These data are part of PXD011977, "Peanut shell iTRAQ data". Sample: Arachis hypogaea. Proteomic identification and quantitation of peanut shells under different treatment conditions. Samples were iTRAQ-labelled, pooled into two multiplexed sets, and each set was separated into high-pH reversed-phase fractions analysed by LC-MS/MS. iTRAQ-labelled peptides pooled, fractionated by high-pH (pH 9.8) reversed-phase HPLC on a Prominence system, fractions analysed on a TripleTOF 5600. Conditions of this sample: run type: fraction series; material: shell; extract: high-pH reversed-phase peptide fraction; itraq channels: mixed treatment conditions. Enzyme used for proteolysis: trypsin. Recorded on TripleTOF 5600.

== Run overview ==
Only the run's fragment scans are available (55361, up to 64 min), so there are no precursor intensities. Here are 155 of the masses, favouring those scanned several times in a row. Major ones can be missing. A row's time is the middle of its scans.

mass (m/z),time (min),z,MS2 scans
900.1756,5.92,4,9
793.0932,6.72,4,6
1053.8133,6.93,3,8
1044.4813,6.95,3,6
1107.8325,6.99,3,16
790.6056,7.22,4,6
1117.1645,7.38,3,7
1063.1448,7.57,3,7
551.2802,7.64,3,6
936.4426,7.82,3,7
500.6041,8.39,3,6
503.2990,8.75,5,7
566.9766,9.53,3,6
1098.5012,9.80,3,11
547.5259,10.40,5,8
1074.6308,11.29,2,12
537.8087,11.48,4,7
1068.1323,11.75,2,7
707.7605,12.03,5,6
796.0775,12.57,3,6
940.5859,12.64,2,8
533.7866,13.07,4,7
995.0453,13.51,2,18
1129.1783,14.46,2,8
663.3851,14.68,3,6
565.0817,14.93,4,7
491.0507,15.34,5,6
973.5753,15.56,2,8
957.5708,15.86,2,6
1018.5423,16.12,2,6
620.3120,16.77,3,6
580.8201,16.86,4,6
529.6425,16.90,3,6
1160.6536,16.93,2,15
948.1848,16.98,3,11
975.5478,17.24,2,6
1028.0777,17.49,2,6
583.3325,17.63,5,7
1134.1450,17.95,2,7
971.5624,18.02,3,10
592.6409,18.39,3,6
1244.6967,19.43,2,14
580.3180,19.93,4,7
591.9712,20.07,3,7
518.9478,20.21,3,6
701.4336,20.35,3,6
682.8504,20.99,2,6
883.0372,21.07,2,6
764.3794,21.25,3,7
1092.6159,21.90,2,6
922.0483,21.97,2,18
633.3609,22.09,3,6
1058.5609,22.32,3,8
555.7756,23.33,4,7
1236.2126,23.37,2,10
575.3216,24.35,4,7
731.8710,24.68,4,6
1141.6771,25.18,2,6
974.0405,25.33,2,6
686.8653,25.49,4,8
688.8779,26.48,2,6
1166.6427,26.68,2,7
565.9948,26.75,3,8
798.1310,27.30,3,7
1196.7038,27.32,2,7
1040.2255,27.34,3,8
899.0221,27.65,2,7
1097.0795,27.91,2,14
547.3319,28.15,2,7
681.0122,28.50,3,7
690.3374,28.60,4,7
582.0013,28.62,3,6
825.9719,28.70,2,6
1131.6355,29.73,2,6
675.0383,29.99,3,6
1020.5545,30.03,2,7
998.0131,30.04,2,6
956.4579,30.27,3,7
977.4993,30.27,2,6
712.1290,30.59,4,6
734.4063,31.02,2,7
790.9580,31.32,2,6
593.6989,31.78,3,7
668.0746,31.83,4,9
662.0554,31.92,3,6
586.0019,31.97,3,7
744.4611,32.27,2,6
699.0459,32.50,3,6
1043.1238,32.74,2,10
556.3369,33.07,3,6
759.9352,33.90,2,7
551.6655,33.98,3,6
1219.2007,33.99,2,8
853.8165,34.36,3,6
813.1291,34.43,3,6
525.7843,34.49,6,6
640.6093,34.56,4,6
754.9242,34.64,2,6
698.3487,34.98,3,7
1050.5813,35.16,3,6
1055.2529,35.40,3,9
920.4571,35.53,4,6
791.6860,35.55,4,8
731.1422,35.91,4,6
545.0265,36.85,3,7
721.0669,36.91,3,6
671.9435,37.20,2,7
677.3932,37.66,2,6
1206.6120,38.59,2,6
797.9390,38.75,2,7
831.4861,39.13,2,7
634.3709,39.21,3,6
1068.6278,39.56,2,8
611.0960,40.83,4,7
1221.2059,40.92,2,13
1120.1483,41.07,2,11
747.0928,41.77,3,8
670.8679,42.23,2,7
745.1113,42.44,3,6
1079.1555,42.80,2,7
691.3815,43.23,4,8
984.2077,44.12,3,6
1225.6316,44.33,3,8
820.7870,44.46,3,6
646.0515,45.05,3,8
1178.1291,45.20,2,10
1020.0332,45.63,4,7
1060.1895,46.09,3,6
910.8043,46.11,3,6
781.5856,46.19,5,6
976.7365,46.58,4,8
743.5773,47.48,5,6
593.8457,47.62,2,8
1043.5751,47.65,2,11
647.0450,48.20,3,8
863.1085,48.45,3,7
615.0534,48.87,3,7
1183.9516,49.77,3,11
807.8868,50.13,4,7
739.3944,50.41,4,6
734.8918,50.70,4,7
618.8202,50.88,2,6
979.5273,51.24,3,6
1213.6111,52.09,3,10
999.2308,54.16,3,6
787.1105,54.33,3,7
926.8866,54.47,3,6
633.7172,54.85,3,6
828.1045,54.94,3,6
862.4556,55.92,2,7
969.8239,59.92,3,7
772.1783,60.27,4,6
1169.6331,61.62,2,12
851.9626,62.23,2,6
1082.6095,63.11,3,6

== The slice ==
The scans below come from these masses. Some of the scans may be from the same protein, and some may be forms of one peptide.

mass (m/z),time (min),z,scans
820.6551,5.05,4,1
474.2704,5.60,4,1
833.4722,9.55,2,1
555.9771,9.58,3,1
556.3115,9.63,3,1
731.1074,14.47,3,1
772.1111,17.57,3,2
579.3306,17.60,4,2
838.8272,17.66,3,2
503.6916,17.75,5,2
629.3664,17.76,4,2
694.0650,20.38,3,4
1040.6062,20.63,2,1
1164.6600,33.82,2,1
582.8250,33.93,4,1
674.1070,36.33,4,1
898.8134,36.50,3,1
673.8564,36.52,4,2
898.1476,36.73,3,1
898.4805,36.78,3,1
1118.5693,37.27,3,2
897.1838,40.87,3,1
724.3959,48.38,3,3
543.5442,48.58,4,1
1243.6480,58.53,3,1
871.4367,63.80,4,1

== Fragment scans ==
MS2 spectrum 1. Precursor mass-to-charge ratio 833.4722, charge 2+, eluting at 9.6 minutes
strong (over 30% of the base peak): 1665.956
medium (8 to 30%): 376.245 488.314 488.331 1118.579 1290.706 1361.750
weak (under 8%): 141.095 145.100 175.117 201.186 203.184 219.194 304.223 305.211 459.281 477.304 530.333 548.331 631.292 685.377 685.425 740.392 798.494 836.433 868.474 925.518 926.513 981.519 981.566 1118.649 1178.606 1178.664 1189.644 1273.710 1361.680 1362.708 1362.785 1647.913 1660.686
Matches: {"(itraq8)-ATAHIQHDLSIR": "99%"}
Interpreted peaks: y1 175.117, tag ion 305.211, b1 376.245, b2-H2O 459.281, b2 477.304, y4 488.314, b3-H2O 530.333, b3 548.331, b4 685.377, y6 740.392, y7 868.474, b6 926.513, y8 981.566, y9 1118.579, b8 1178.606, y10 1189.644, b9-H2O 1273.710, y11 1290.706, b10-NH3 1361.680

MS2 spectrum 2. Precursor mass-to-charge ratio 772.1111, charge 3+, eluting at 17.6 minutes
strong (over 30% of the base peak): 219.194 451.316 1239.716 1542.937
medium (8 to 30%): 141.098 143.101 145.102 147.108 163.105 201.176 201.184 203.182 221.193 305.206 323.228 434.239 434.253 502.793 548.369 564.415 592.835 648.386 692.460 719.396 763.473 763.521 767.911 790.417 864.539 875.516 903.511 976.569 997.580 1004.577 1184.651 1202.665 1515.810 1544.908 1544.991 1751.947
Matches: {"(itraq8)-REEALTPTFTTAQLK(itraq8)": "99%"}
Interpreted peaks: y1 451.316, b6^2 502.793, b8-H2O^2 592.835, y3 692.460, b3 719.396, b11-NH3^2 767.911, y5 864.539, a5 875.516, b5 903.511, a6 976.569, b6 1004.577, b8-H2O 1184.651, b8 1202.665

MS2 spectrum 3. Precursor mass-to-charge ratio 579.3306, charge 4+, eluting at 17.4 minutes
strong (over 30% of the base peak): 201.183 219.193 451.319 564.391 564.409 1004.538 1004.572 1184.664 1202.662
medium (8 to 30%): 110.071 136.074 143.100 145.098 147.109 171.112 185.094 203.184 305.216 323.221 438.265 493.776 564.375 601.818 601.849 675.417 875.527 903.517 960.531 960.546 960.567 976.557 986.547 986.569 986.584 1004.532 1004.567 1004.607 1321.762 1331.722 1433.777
The same neutral mass as scan 2, at another charge and at about the same time. Recurring here: that scan's b5, b6, b8 and y1.
Matches: {"(itraq8)-REEALTPTFTTAQLK(itraq8)": "90%"}
Interpreted peaks: tag ion 305.216, y1 451.319, b6-H2O^2 493.776, y2 564.409, b8^2 601.849, a5 875.527, b5 903.517, b6-H2O 986.547, b6 1004.567, b8-H2O 1184.664, b8 1202.662, b9-H2O 1331.722, b10-NH3 1433.777

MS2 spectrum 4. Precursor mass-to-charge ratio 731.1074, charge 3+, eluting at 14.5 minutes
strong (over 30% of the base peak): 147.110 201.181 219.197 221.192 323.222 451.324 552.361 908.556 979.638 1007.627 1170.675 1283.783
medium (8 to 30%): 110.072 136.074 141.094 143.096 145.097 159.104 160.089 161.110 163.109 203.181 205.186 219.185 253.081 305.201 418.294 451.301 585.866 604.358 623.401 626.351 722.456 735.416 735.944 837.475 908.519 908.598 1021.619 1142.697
Matches: {"(itraq8)-K(itraq8)GNVYLADVATK(itraq8)": "99%"}
Interpreted peaks: Imm-Y 136.074, y1 451.324, y2 552.361, b5^2 585.866, y3 623.401, y4 722.456, b8^2 735.416, y6 908.519, b3 908.556, a4 979.638, b4 1007.627, y7 1021.619, b6 1283.783

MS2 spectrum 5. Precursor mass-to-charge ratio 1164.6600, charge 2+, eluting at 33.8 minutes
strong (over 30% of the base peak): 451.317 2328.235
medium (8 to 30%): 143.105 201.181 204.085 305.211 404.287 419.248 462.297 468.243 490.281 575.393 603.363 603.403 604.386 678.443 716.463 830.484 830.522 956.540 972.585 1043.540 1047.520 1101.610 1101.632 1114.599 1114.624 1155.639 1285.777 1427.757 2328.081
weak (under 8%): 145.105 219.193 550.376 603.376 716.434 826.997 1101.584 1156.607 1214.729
Matches: {"(itraq8)-NAIINAAELASYDQVK(itraq8)": "99%"}
Interpreted peaks: tag ion 305.211, b1 419.248, y1 451.317, a2 462.297, y2 550.376, a3 575.393, b3 603.376, y3 678.443, b4 716.463, y5 956.540, b7 972.585, b8 1101.610, y7 1114.599, parent-H2O^2 1155.639, y10 1427.757

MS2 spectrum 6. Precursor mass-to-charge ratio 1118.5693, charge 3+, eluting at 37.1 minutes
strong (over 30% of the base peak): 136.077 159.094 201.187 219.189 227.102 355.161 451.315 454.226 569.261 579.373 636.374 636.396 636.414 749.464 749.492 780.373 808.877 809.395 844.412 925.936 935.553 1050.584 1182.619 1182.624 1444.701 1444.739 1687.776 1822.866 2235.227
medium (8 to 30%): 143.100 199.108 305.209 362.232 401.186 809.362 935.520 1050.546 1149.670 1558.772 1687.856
Matches: {"(itraq8)-GQRPEFYFDDGAYPEQVDWIGQK(itraq8)": "99%"}
Interpreted peaks: Imm-Y 136.077, Imm-W 159.094, PE-CO internal 199.108, PE internal 227.102, tag ion 305.209, PEQ internal 355.161, b1 362.232, y1 451.315, PEQV internal 454.226, y2 579.373, y3 636.396, y4 749.492, b10^2 780.373, b11^2 808.877, b12^2 844.412, b13^2 925.936, y5 935.553, y6 1050.584, y7 1149.670, b7 1182.619, b9 1444.701, b12 1687.776

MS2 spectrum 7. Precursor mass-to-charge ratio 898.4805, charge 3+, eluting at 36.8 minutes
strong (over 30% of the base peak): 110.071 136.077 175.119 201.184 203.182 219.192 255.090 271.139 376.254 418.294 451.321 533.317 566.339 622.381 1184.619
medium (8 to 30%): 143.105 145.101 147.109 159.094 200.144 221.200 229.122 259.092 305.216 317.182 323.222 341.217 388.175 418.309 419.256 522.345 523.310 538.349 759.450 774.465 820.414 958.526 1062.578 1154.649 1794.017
Matches: unidentified

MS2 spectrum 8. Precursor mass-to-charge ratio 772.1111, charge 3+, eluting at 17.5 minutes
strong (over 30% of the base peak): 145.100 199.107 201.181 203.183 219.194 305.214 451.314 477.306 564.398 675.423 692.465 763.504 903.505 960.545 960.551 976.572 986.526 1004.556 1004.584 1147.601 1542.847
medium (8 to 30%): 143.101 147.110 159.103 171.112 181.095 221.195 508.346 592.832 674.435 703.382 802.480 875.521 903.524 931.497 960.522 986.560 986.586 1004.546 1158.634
The same precursor as scan 2 and at about the same time. The peaks in common include that scan's b5, b6, y1 and y3.
Matches: {"(itraq8)-REEALTPTFTTAQLK(itraq8)": "90%"}
Interpreted peaks: tag ion 305.214, y1 451.314, y2 564.398, b8-H2O^2 592.832, y3-NH3 675.423, y3 692.465, y4 763.504, a5 875.521, b5 903.524, a6 976.572, b6-H2O 986.560, b6 1004.556

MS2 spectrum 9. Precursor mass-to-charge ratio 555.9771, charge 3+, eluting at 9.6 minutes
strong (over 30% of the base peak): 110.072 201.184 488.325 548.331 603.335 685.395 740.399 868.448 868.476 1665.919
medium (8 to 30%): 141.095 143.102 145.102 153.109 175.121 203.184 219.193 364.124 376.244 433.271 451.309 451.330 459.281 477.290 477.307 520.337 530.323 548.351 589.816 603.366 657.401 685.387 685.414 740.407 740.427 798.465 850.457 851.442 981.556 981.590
Same neutral mass as scan 1, at another charge and at about the same time. Shared peaks include scan 1's b1, b3, y1, y4, y6, y7 and y8.
Matches: {"(itraq8)-ATAHIQHDLSIR": "99%"}
Interpreted peaks: Imm-H 110.072, y1 175.121, b1 376.244, b2-H2O 459.281, b2 477.290, y4 488.325, a3 520.337, b3-H2O 530.323, b3 548.331, b8^2 589.816, y5 603.335, a4 657.401, b4 685.395, y6 740.407, b5 798.465, y7-H2O 850.457, y7-NH3 851.442, y7 868.476, y8 981.556

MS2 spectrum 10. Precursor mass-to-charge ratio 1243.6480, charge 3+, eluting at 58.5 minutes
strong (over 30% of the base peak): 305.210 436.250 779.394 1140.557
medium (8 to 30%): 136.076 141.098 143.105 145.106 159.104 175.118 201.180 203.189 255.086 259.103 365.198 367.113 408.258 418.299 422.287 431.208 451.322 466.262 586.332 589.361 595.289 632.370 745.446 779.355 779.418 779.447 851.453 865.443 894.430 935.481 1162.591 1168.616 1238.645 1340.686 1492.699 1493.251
Matches: {"(itraq8)-MPVLGMGTSVENRPSNETLASIFVDAIEAGYR": "90%"}
Interpreted peaks: Imm-Y 136.076, y1 175.118, tag ion 305.210, a1 408.258, b1 436.250, y5 595.289, b3 632.370, b4 745.446, y7 779.394, y8 894.430, y10 1140.557, b21^2 1238.645, y12 1340.686, y28^2 1492.699

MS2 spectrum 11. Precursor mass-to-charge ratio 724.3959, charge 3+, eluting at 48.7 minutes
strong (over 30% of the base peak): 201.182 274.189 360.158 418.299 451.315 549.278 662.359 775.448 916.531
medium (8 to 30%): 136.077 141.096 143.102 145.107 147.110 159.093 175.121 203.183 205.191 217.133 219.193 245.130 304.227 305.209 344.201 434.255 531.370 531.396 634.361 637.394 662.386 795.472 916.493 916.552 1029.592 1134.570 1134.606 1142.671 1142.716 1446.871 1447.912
Matches: {"(itraq8)-EDILPFDIEGTWK(itraq8)": "99%"}
Interpreted peaks: Imm-W 159.093, tag ion 305.209, b1 434.255, y1 451.315, b2 549.278, a3 634.361, y2 637.394, b3 662.359, b4 775.448, y4 795.472, b7 1134.606

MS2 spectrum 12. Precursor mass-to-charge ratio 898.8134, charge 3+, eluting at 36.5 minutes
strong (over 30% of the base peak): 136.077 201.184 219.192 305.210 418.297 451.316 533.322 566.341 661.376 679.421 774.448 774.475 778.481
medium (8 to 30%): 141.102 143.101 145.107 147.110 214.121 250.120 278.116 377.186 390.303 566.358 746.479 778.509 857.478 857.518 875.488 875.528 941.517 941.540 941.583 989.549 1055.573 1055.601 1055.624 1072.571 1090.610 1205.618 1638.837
Matches: {"(itraq8)-IDQLTNTN(deam)GYNVNYVLDK(itraq8) picked at isotope +1": "80%", "(itraq8)-IDQLTNTN(deam)GYN(deam)VNYVLDK(itraq8)": "10%"}
Interpreted peaks (top candidate): Imm-Y 136.077, tag ion 305.210, a1 390.303, b1 418.297, y1 451.316, b2 533.322, y2 566.341, b3 661.376, y3 679.421, b4 774.475, y4 778.509, b5-H2O 857.518, b5 875.528, b6 989.549, y6 1055.601, b7 1090.610, b8 1205.618, b12 1638.837

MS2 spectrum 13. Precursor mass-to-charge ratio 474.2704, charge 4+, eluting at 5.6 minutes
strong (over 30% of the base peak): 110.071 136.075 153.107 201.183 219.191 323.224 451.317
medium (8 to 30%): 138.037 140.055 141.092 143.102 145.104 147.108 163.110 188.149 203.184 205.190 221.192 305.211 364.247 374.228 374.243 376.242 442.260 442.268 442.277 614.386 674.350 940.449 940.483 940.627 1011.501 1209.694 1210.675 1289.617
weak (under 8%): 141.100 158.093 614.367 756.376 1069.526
Matches: not identified

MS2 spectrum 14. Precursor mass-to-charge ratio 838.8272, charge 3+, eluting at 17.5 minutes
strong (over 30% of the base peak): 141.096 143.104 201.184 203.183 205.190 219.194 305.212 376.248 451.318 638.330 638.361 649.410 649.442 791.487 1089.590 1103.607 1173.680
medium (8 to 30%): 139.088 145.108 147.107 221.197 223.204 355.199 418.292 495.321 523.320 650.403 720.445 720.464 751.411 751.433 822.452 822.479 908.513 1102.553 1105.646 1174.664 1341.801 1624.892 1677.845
Matches: {"(itraq8)-AFDLASK(itraq8)PEGVAAPTK(itraq8)": "99%"}
Interpreted peaks: tag ion 305.212, b1 376.248, y1 451.318, a2 495.321, b2 523.320, y3 649.410, y4 720.464, b4 751.433, y5 791.487, b5 822.479, y9 1173.680, b7 1341.801, b10 1624.892

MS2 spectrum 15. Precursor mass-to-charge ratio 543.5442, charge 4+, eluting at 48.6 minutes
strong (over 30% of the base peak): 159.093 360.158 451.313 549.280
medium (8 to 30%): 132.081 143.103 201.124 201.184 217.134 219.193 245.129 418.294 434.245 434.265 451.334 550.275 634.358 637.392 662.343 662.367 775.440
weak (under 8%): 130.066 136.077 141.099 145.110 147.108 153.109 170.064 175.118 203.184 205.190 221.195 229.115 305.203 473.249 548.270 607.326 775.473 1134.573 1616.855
Same neutral mass as scan 11, at another charge and at about the same time. The peaks in common include scan 11's b1, b2, b3, b4, y1 and y2.
Matches: {"(itraq8)-EDILPFDIEGTWK(itraq8)": "90%"}
Interpreted peaks: Imm-W 159.093, DI-CO internal 201.124, DI internal 229.115, b1 434.245, y1 451.313, b2 549.280, a3 634.358, y2 637.392, b3 662.367, b4 775.440, b7 1134.573

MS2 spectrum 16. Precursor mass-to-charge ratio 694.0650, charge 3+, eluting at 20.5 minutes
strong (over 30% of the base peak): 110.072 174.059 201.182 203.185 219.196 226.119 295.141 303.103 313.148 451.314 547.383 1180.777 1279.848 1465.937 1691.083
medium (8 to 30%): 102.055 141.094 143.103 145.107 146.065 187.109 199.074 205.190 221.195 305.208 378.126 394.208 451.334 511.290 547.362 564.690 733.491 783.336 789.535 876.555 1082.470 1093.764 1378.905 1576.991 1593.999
Matches: {"(ac)-MESPQSVVSPLK(itraq8)K(itraq8)": "99%"}
Interpreted peaks: Imm-E 102.055, a1 146.065, b1 174.059, SV internal 187.109, PQ internal 226.119, SPQ-H2O internal 295.141, b2 303.103, SPQ internal 313.148, y1 451.314, PQSVV internal 511.290, y4^2 547.383, y8^2 733.491, b7-H2O 783.336, y4 1093.764, y5 1180.777, y6 1279.848, y7 1378.905, y8 1465.937, y9-NH3 1576.991, y9 1593.999, y10 1691.083

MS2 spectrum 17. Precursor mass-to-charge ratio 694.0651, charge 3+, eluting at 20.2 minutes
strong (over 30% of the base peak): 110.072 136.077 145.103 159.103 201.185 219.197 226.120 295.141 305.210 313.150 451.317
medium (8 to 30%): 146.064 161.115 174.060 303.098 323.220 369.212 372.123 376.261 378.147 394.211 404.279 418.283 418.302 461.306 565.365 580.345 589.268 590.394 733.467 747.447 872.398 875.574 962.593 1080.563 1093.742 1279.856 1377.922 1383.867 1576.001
Same precursor as scan 16 and at about the same time. The peaks in common include scan 16's b1, b2, y1, y4 and y6.
Matches: {"(ac)-MESPQSVVSPLK(itraq8)K(itraq8)": "99%"}
Interpreted peaks: a1 146.064, b1 174.060, SPQ-H2O internal 295.141, b2 303.098, tag ion 305.210, SPQ internal 313.150, b3-H2O 372.123, y1 451.317, y8^2 733.467, y4 1093.742, y6 1279.856, y9-H2O 1576.001

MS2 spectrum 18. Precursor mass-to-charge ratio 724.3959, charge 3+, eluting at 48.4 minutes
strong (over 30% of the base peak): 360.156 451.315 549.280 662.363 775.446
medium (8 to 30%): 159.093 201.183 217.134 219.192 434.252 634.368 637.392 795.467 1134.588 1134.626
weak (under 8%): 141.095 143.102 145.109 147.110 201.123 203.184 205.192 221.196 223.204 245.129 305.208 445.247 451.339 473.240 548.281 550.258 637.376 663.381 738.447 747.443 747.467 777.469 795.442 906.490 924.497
The same precursor as scan 11 and at about the same time. Recurring here: that scan's b1, b2, b3, b4, b7, y1, y2 and y4.
Matches: {"(itraq8)-EDILPFDIEGTWK(itraq8)": "99%"}
Interpreted peaks: Imm-W 159.093, PF-CO internal 217.134, PF internal 245.129, b1 434.252, y1 451.315, b2 549.280, a3 634.368, y2 637.392, b3 662.363, y3 738.447, b4 775.446, y4 795.467, y5-H2O 906.490, y5 924.497, b7 1134.588

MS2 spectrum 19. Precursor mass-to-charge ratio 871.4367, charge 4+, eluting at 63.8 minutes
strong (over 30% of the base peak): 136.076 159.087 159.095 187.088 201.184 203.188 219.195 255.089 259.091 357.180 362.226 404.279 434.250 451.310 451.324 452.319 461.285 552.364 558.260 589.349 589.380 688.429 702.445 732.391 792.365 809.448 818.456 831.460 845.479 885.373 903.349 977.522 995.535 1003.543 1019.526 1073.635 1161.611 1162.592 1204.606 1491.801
Matches: none found

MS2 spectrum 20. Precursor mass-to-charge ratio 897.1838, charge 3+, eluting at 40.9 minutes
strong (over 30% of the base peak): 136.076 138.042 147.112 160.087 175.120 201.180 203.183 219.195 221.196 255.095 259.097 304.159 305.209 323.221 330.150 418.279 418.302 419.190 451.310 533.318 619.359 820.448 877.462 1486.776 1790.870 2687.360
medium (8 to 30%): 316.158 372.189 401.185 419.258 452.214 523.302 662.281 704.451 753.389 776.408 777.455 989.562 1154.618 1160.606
Matches: no confident match

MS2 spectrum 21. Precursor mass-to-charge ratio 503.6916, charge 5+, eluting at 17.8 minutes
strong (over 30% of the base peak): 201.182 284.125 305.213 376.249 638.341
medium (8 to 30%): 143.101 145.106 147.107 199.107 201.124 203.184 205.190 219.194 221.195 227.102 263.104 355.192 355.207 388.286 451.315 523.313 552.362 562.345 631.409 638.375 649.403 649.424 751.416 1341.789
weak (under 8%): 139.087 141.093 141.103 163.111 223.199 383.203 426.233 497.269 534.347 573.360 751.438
Same neutral mass as scan 14, in a different charge state and at about the same time. Shared peaks include scan 14's b1, b2, b4, b7 and y1.
Matches: {"(itraq8)-AFDLASK(itraq8)PEGVAAPTK(itraq8)": "99%"}
Interpreted peaks: tag ion 305.213, b1 376.249, y1 451.315, b2 523.313, y2-H2O 534.347, y2 552.362, y3-H2O 631.409, b3 638.341, b4 751.416, b7 1341.789

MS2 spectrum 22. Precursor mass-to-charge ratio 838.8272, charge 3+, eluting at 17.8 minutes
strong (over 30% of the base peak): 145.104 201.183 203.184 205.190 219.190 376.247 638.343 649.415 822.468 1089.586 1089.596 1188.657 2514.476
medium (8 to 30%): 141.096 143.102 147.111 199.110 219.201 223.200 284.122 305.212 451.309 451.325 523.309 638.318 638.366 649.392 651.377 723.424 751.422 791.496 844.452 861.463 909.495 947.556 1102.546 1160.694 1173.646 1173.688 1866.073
The same precursor as scan 14 and at about the same time. The peaks in common include that scan's b1, b2, b4, b5, y1, y3, y5 and y9.
Matches: {"(itraq8)-AFDLASK(itraq8)PEGVAAPTK(itraq8)": "99%"}
Interpreted peaks: PEG internal 284.122, tag ion 305.212, b1 376.247, y1 451.325, b2 523.309, b3 638.343, y3 649.415, b4 751.422, y5 791.496, b5 822.468, b6 909.495, y9 1173.688, b13 1866.073, parent 2514.476

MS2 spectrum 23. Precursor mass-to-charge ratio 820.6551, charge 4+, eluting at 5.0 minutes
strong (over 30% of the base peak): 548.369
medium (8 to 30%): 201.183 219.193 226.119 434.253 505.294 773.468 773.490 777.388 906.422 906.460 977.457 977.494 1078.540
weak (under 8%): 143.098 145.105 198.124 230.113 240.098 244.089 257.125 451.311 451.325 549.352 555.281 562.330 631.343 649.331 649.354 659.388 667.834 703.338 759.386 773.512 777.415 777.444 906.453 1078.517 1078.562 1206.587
Matches: {"(itraq8)-EAGSQEATQQAAGTNENAADGSNPQPK(itraq8)": "90%"}
Interpreted peaks: PQ-CO internal 198.124, PQ internal 226.119, TQ internal 230.113, QQ internal 257.125, b1 434.253, y1 451.325, b2 505.294, y2 548.369, b3 562.330, b4-H2O 631.343, b4 649.354, b5-H2O 759.386, y4 773.490, b5 777.415, b6 906.453, b7 977.494, b8 1078.540, b9 1206.587

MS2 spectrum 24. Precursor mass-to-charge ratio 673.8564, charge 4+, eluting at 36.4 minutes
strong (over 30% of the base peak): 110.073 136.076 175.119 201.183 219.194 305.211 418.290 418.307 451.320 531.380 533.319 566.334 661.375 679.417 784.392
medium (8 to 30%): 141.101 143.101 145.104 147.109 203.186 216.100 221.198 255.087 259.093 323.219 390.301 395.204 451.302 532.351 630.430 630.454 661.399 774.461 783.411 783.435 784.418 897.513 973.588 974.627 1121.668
Matches: {"(itraq8)-IDQLTNTNGYNVNYVLDK(itraq8)": "90%"}
Interpreted peaks: Imm-Y 136.076, tag ion 305.211, a1 390.301, b1 418.290, y1 451.320, b2 533.319, y2 566.334, b3 661.375, y3-H2O 661.399, y3 679.417, b4 774.461

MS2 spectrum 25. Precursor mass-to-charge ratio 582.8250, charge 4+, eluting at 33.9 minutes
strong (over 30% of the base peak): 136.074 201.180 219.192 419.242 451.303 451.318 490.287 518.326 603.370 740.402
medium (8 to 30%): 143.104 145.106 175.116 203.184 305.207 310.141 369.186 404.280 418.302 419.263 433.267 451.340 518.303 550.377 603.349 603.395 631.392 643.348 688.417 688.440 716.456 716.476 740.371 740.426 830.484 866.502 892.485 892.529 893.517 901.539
The same neutral mass as scan 5, at another charge and at about the same time. Shared peaks include that scan's b3, b4, y1 and y2.
Matches: {"(itraq8)-NAIINAAELASYDQVK(itraq8)": "90%"}
Interpreted peaks: Imm-Y 136.074, b1 419.263, y1 451.318, b2 490.287, y2 550.377, b3 603.370, b4 716.456, b5 830.484, b6 901.539

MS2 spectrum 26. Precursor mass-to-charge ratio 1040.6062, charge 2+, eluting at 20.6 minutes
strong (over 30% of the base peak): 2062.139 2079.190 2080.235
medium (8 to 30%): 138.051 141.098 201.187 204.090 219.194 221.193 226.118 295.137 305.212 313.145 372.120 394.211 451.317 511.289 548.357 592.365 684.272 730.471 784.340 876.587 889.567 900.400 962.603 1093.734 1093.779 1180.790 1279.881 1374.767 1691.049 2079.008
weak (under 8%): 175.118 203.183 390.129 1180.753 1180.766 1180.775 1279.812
Same neutral mass as scan 17, at another charge and at about the same time. Shared peaks include scan 17's y1, y4 and y6.
Matches: {"(ac)-MESPQSVVSPLK(itraq8)K(itraq8)": "99%"}
Interpreted peaks: tag ion 305.212, b3-H2O 372.120, b3 390.129, y1 451.317, b6-H2O 684.272, SPLK(itraq8) internal 730.471, y11^2 889.567, b8 900.400, y4 1093.734, y5 1180.790, y6 1279.881, y10 1691.049

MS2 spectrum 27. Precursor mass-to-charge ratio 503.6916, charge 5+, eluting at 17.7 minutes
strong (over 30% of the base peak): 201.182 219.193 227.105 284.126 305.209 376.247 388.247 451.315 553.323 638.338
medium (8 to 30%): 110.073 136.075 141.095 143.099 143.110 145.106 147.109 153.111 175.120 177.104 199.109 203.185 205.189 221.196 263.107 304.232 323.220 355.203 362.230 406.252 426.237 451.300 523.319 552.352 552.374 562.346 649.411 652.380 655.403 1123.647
Same precursor as scan 21 and at about the same time. Recurring here: that scan's b1, b2, b3, y1 and y2.
Matches: {"(itraq8)-AFDLASK(itraq8)PEGVAAPTK(itraq8)": "90%"}
Interpreted peaks: tag ion 305.209, b1 376.247, y1 451.315, b2 523.319, y2 552.374, b3 638.338, y3 649.411

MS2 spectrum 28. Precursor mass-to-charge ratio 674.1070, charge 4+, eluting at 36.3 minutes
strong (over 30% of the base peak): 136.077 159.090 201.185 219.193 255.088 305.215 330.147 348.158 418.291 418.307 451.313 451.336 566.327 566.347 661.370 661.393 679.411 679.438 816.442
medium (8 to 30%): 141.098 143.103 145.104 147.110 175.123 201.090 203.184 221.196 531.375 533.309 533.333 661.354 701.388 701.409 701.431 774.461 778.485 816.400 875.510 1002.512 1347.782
Compared with scan 24, this peptide measures about 1.00 Da heavier. Shared peaks include scan 24's b1, b4, y1 and y2.
Matches: {"(itraq8)-IDQLTNTN(deam)GYNVNYVLDK(itraq8)": "55%", "(itraq8)-IDQLTNTNGYN(deam)VNYVLDK(itraq8)": "10%", "(itraq8)-IDQLTNTNGYNVNYVLDK(itraq8) picked at isotope +1": "10%", "(itraq8)-IDQLTNTNGYNVN(deam)YVLDK(itraq8)": "5%"}
Interpreted peaks (top candidate): Imm-Y 136.077, b1 418.291, y1 451.313, b2 533.333, y2 566.347, b3 661.393, y3 679.438, b4 774.461, y4 778.485, b5 875.510

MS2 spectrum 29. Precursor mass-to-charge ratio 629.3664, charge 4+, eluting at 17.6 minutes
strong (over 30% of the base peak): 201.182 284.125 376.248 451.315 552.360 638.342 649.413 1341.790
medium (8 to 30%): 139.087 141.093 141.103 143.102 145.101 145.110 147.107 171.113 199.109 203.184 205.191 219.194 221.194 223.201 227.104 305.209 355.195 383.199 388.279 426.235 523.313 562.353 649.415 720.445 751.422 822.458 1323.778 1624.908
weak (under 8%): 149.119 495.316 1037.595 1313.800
The same neutral mass as scan 21, at another charge and at about the same time. Recurring here: scan 21's b1, b2, b3, b4, b7, y1 and y2.
Matches: {"(itraq8)-AFDLASK(itraq8)PEGVAAPTK(itraq8)": "99%"}
Interpreted peaks: VA internal 171.113, tag ion 305.209, b1 376.248, y1 451.315, a2 495.316, b2 523.313, y2 552.360, b3 638.342, y3 649.415, y4 720.445, b4 751.422, b5 822.458, a7 1313.800, b7-H2O 1323.778, b7 1341.790, b10 1624.908

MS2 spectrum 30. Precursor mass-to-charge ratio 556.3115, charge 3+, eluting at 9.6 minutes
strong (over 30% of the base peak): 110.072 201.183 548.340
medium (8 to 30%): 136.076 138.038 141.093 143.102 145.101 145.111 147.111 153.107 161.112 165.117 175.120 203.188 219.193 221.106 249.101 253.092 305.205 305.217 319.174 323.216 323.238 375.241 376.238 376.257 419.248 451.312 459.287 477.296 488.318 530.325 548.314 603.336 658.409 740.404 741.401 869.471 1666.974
Matches: {"(itraq8)-ATAHIQHDLSIR picked at isotope +1": "80%", "(itraq8)-ATAHIQ(deam)HDLSIR": "15%"}
Interpreted peaks (top candidate): Imm-H 110.072, y1 175.120, HD internal 253.092, y3 375.241, b1 376.257, b2-H2O 459.287, b2 477.296, y4 488.318, b3-H2O 530.325, b3 548.340, y5 603.336, y6 740.404

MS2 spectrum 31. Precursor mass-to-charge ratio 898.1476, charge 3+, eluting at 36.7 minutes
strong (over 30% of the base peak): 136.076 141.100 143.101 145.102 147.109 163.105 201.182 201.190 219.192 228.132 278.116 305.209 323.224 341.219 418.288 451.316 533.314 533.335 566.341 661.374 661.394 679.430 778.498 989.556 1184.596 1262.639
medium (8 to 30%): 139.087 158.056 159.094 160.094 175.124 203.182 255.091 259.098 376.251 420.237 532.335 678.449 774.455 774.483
Same neutral mass as scan 24, in a different charge state and at about the same time. Shared peaks include scan 24's b1, b2, b3, b4, y1, y2 and y3.
Matches: {"(itraq8)-IDQLTNTNGYNVNYVLDK(itraq8)": "90%"}
Interpreted peaks: Imm-Y 136.076, tag ion 305.209, b1 418.288, y1 451.316, b2 533.314, y2 566.341, b3 661.374, y3 679.430, b4 774.455, y4 778.498, b6 989.556

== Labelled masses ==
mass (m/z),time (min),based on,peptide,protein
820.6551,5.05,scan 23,(itraq8)-EAGSQEATQQAAGTNENAADGSNPQPK(itraq8),DNA replication licensing factor MCM6 (A0A444ZGG8)
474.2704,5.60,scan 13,unknown,-
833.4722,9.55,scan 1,(itraq8)-ATAHIQHDLSIR,Mitochondrial outer membrane protein porin (A0A445D9G4)
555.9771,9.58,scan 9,(itraq8)-ATAHIQHDLSIR,Mitochondrial outer membrane protein porin (A0A445D9G4)
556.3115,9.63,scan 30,(itraq8)-ATAHIQHDLSIR picked at isotope +1 (uncertain),Mitochondrial outer membrane protein porin (A0A445D9G4)
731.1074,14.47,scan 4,(itraq8)-K(itraq8)GNVYLADVATK(itraq8),Mitochondrial outer membrane protein porin (A0A445D9G4)
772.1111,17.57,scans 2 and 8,(itraq8)-REEALTPTFTTAQLK(itraq8),DNA replication licensing factor MCM6 (A0A444ZGG8)
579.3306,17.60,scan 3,(itraq8)-REEALTPTFTTAQLK(itraq8),DNA replication licensing factor MCM6 (A0A444ZGG8)
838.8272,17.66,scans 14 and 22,(itraq8)-AFDLASK(itraq8)PEGVAAPTK(itraq8),NAD(P)-binding domain-containing protein (A0A445AJ72)
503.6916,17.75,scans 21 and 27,(itraq8)-AFDLASK(itraq8)PEGVAAPTK(itraq8),NAD(P)-binding domain-containing protein (A0A445AJ72)
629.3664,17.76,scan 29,(itraq8)-AFDLASK(itraq8)PEGVAAPTK(itraq8),NAD(P)-binding domain-containing protein (A0A445AJ72)
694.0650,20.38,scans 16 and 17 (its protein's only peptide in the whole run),(ac)-MESPQSVVSPLK(itraq8)K(itraq8),C2 domain-containing protein (A0A445C3B8) (rests on one peptide)
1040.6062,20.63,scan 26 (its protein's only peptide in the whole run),(ac)-MESPQSVVSPLK(itraq8)K(itraq8),C2 domain-containing protein (A0A445C3B8) (rests on one peptide)
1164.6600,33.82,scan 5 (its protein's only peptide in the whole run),(itraq8)-NAIINAAELASYDQVK(itraq8),Mitochondrial uncoupling protein (A0A445EB17) (rests on one peptide)
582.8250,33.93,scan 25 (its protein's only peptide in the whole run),(itraq8)-NAIINAAELASYDQVK(itraq8),Mitochondrial uncoupling protein (A0A445EB17) (rests on one peptide)
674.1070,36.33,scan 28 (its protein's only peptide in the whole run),(itraq8)-IDQLTNTN(deam)GYNVNYVLDK(itraq8) (uncertain),"Aldose 1-epimerase (A0A444X861), if the peptide is right (rests on one peptide)"
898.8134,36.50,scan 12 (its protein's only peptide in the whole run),(itraq8)-IDQLTNTN(deam)GYNVNYVLDK(itraq8) picked at isotope +1 (modification uncertain),Aldose 1-epimerase (A0A444X861) (rests on one peptide)
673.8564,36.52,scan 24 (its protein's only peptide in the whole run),(itraq8)-IDQLTNTNGYNVNYVLDK(itraq8),Aldose 1-epimerase (A0A444X861) (rests on one peptide)
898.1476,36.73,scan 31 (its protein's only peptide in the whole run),(itraq8)-IDQLTNTNGYNVNYVLDK(itraq8),Aldose 1-epimerase (A0A444X861) (rests on one peptide)
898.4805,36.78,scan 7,unknown,-
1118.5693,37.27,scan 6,(itraq8)-GQRPEFYFDDGAYPEQVDWIGQK(itraq8),NAD(P)-binding domain-containing protein (A0A445AJ72)
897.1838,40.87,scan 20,unknown,-
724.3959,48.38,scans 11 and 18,(itraq8)-EDILPFDIEGTWK(itraq8),NADP-dependent oxidoreductase domain-containing protein (A0A445D194)
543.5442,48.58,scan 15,(itraq8)-EDILPFDIEGTWK(itraq8),NADP-dependent oxidoreductase domain-containing protein (A0A445D194)
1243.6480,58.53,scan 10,(itraq8)-MPVLGMGTSVENRPSNETLASIFVDAIEAGYR,NADP-dependent oxidoreductase domain-containing protein (A0A445D194)
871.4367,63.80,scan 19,unknown,-

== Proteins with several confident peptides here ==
- Scans 1, 4, 9 and 30: 2 peptides of Mitochondrial outer membrane protein porin (Ahy_A05g025777, A0A445D9G4). These scans cover residues 48-59 and 237-248 of its 276 residues.
- Scans 2, 3, 8 and 23: 2 peptides of DNA replication licensing factor MCM6 (Ahy_B04g070362, A0A444ZGG8). These scans cover residues 556-570 and 691-717 of its 835 residues.
- Scans 6, 14, 21, 22, 27 and 29: 2 peptides of NAD(P)-binding domain-containing protein (Ahy_B02g060727, A0A445AJ72). These scans cover residues 94-116 and 227-242 of its 255 residues.
- Scans 10, 11, 15 and 18: 2 peptides of NADP-dependent oxidoreductase domain-containing protein (Ahy_A05g022678, A0A445D194). These scans cover residues 17-48 and 137-149 of its 627 residues.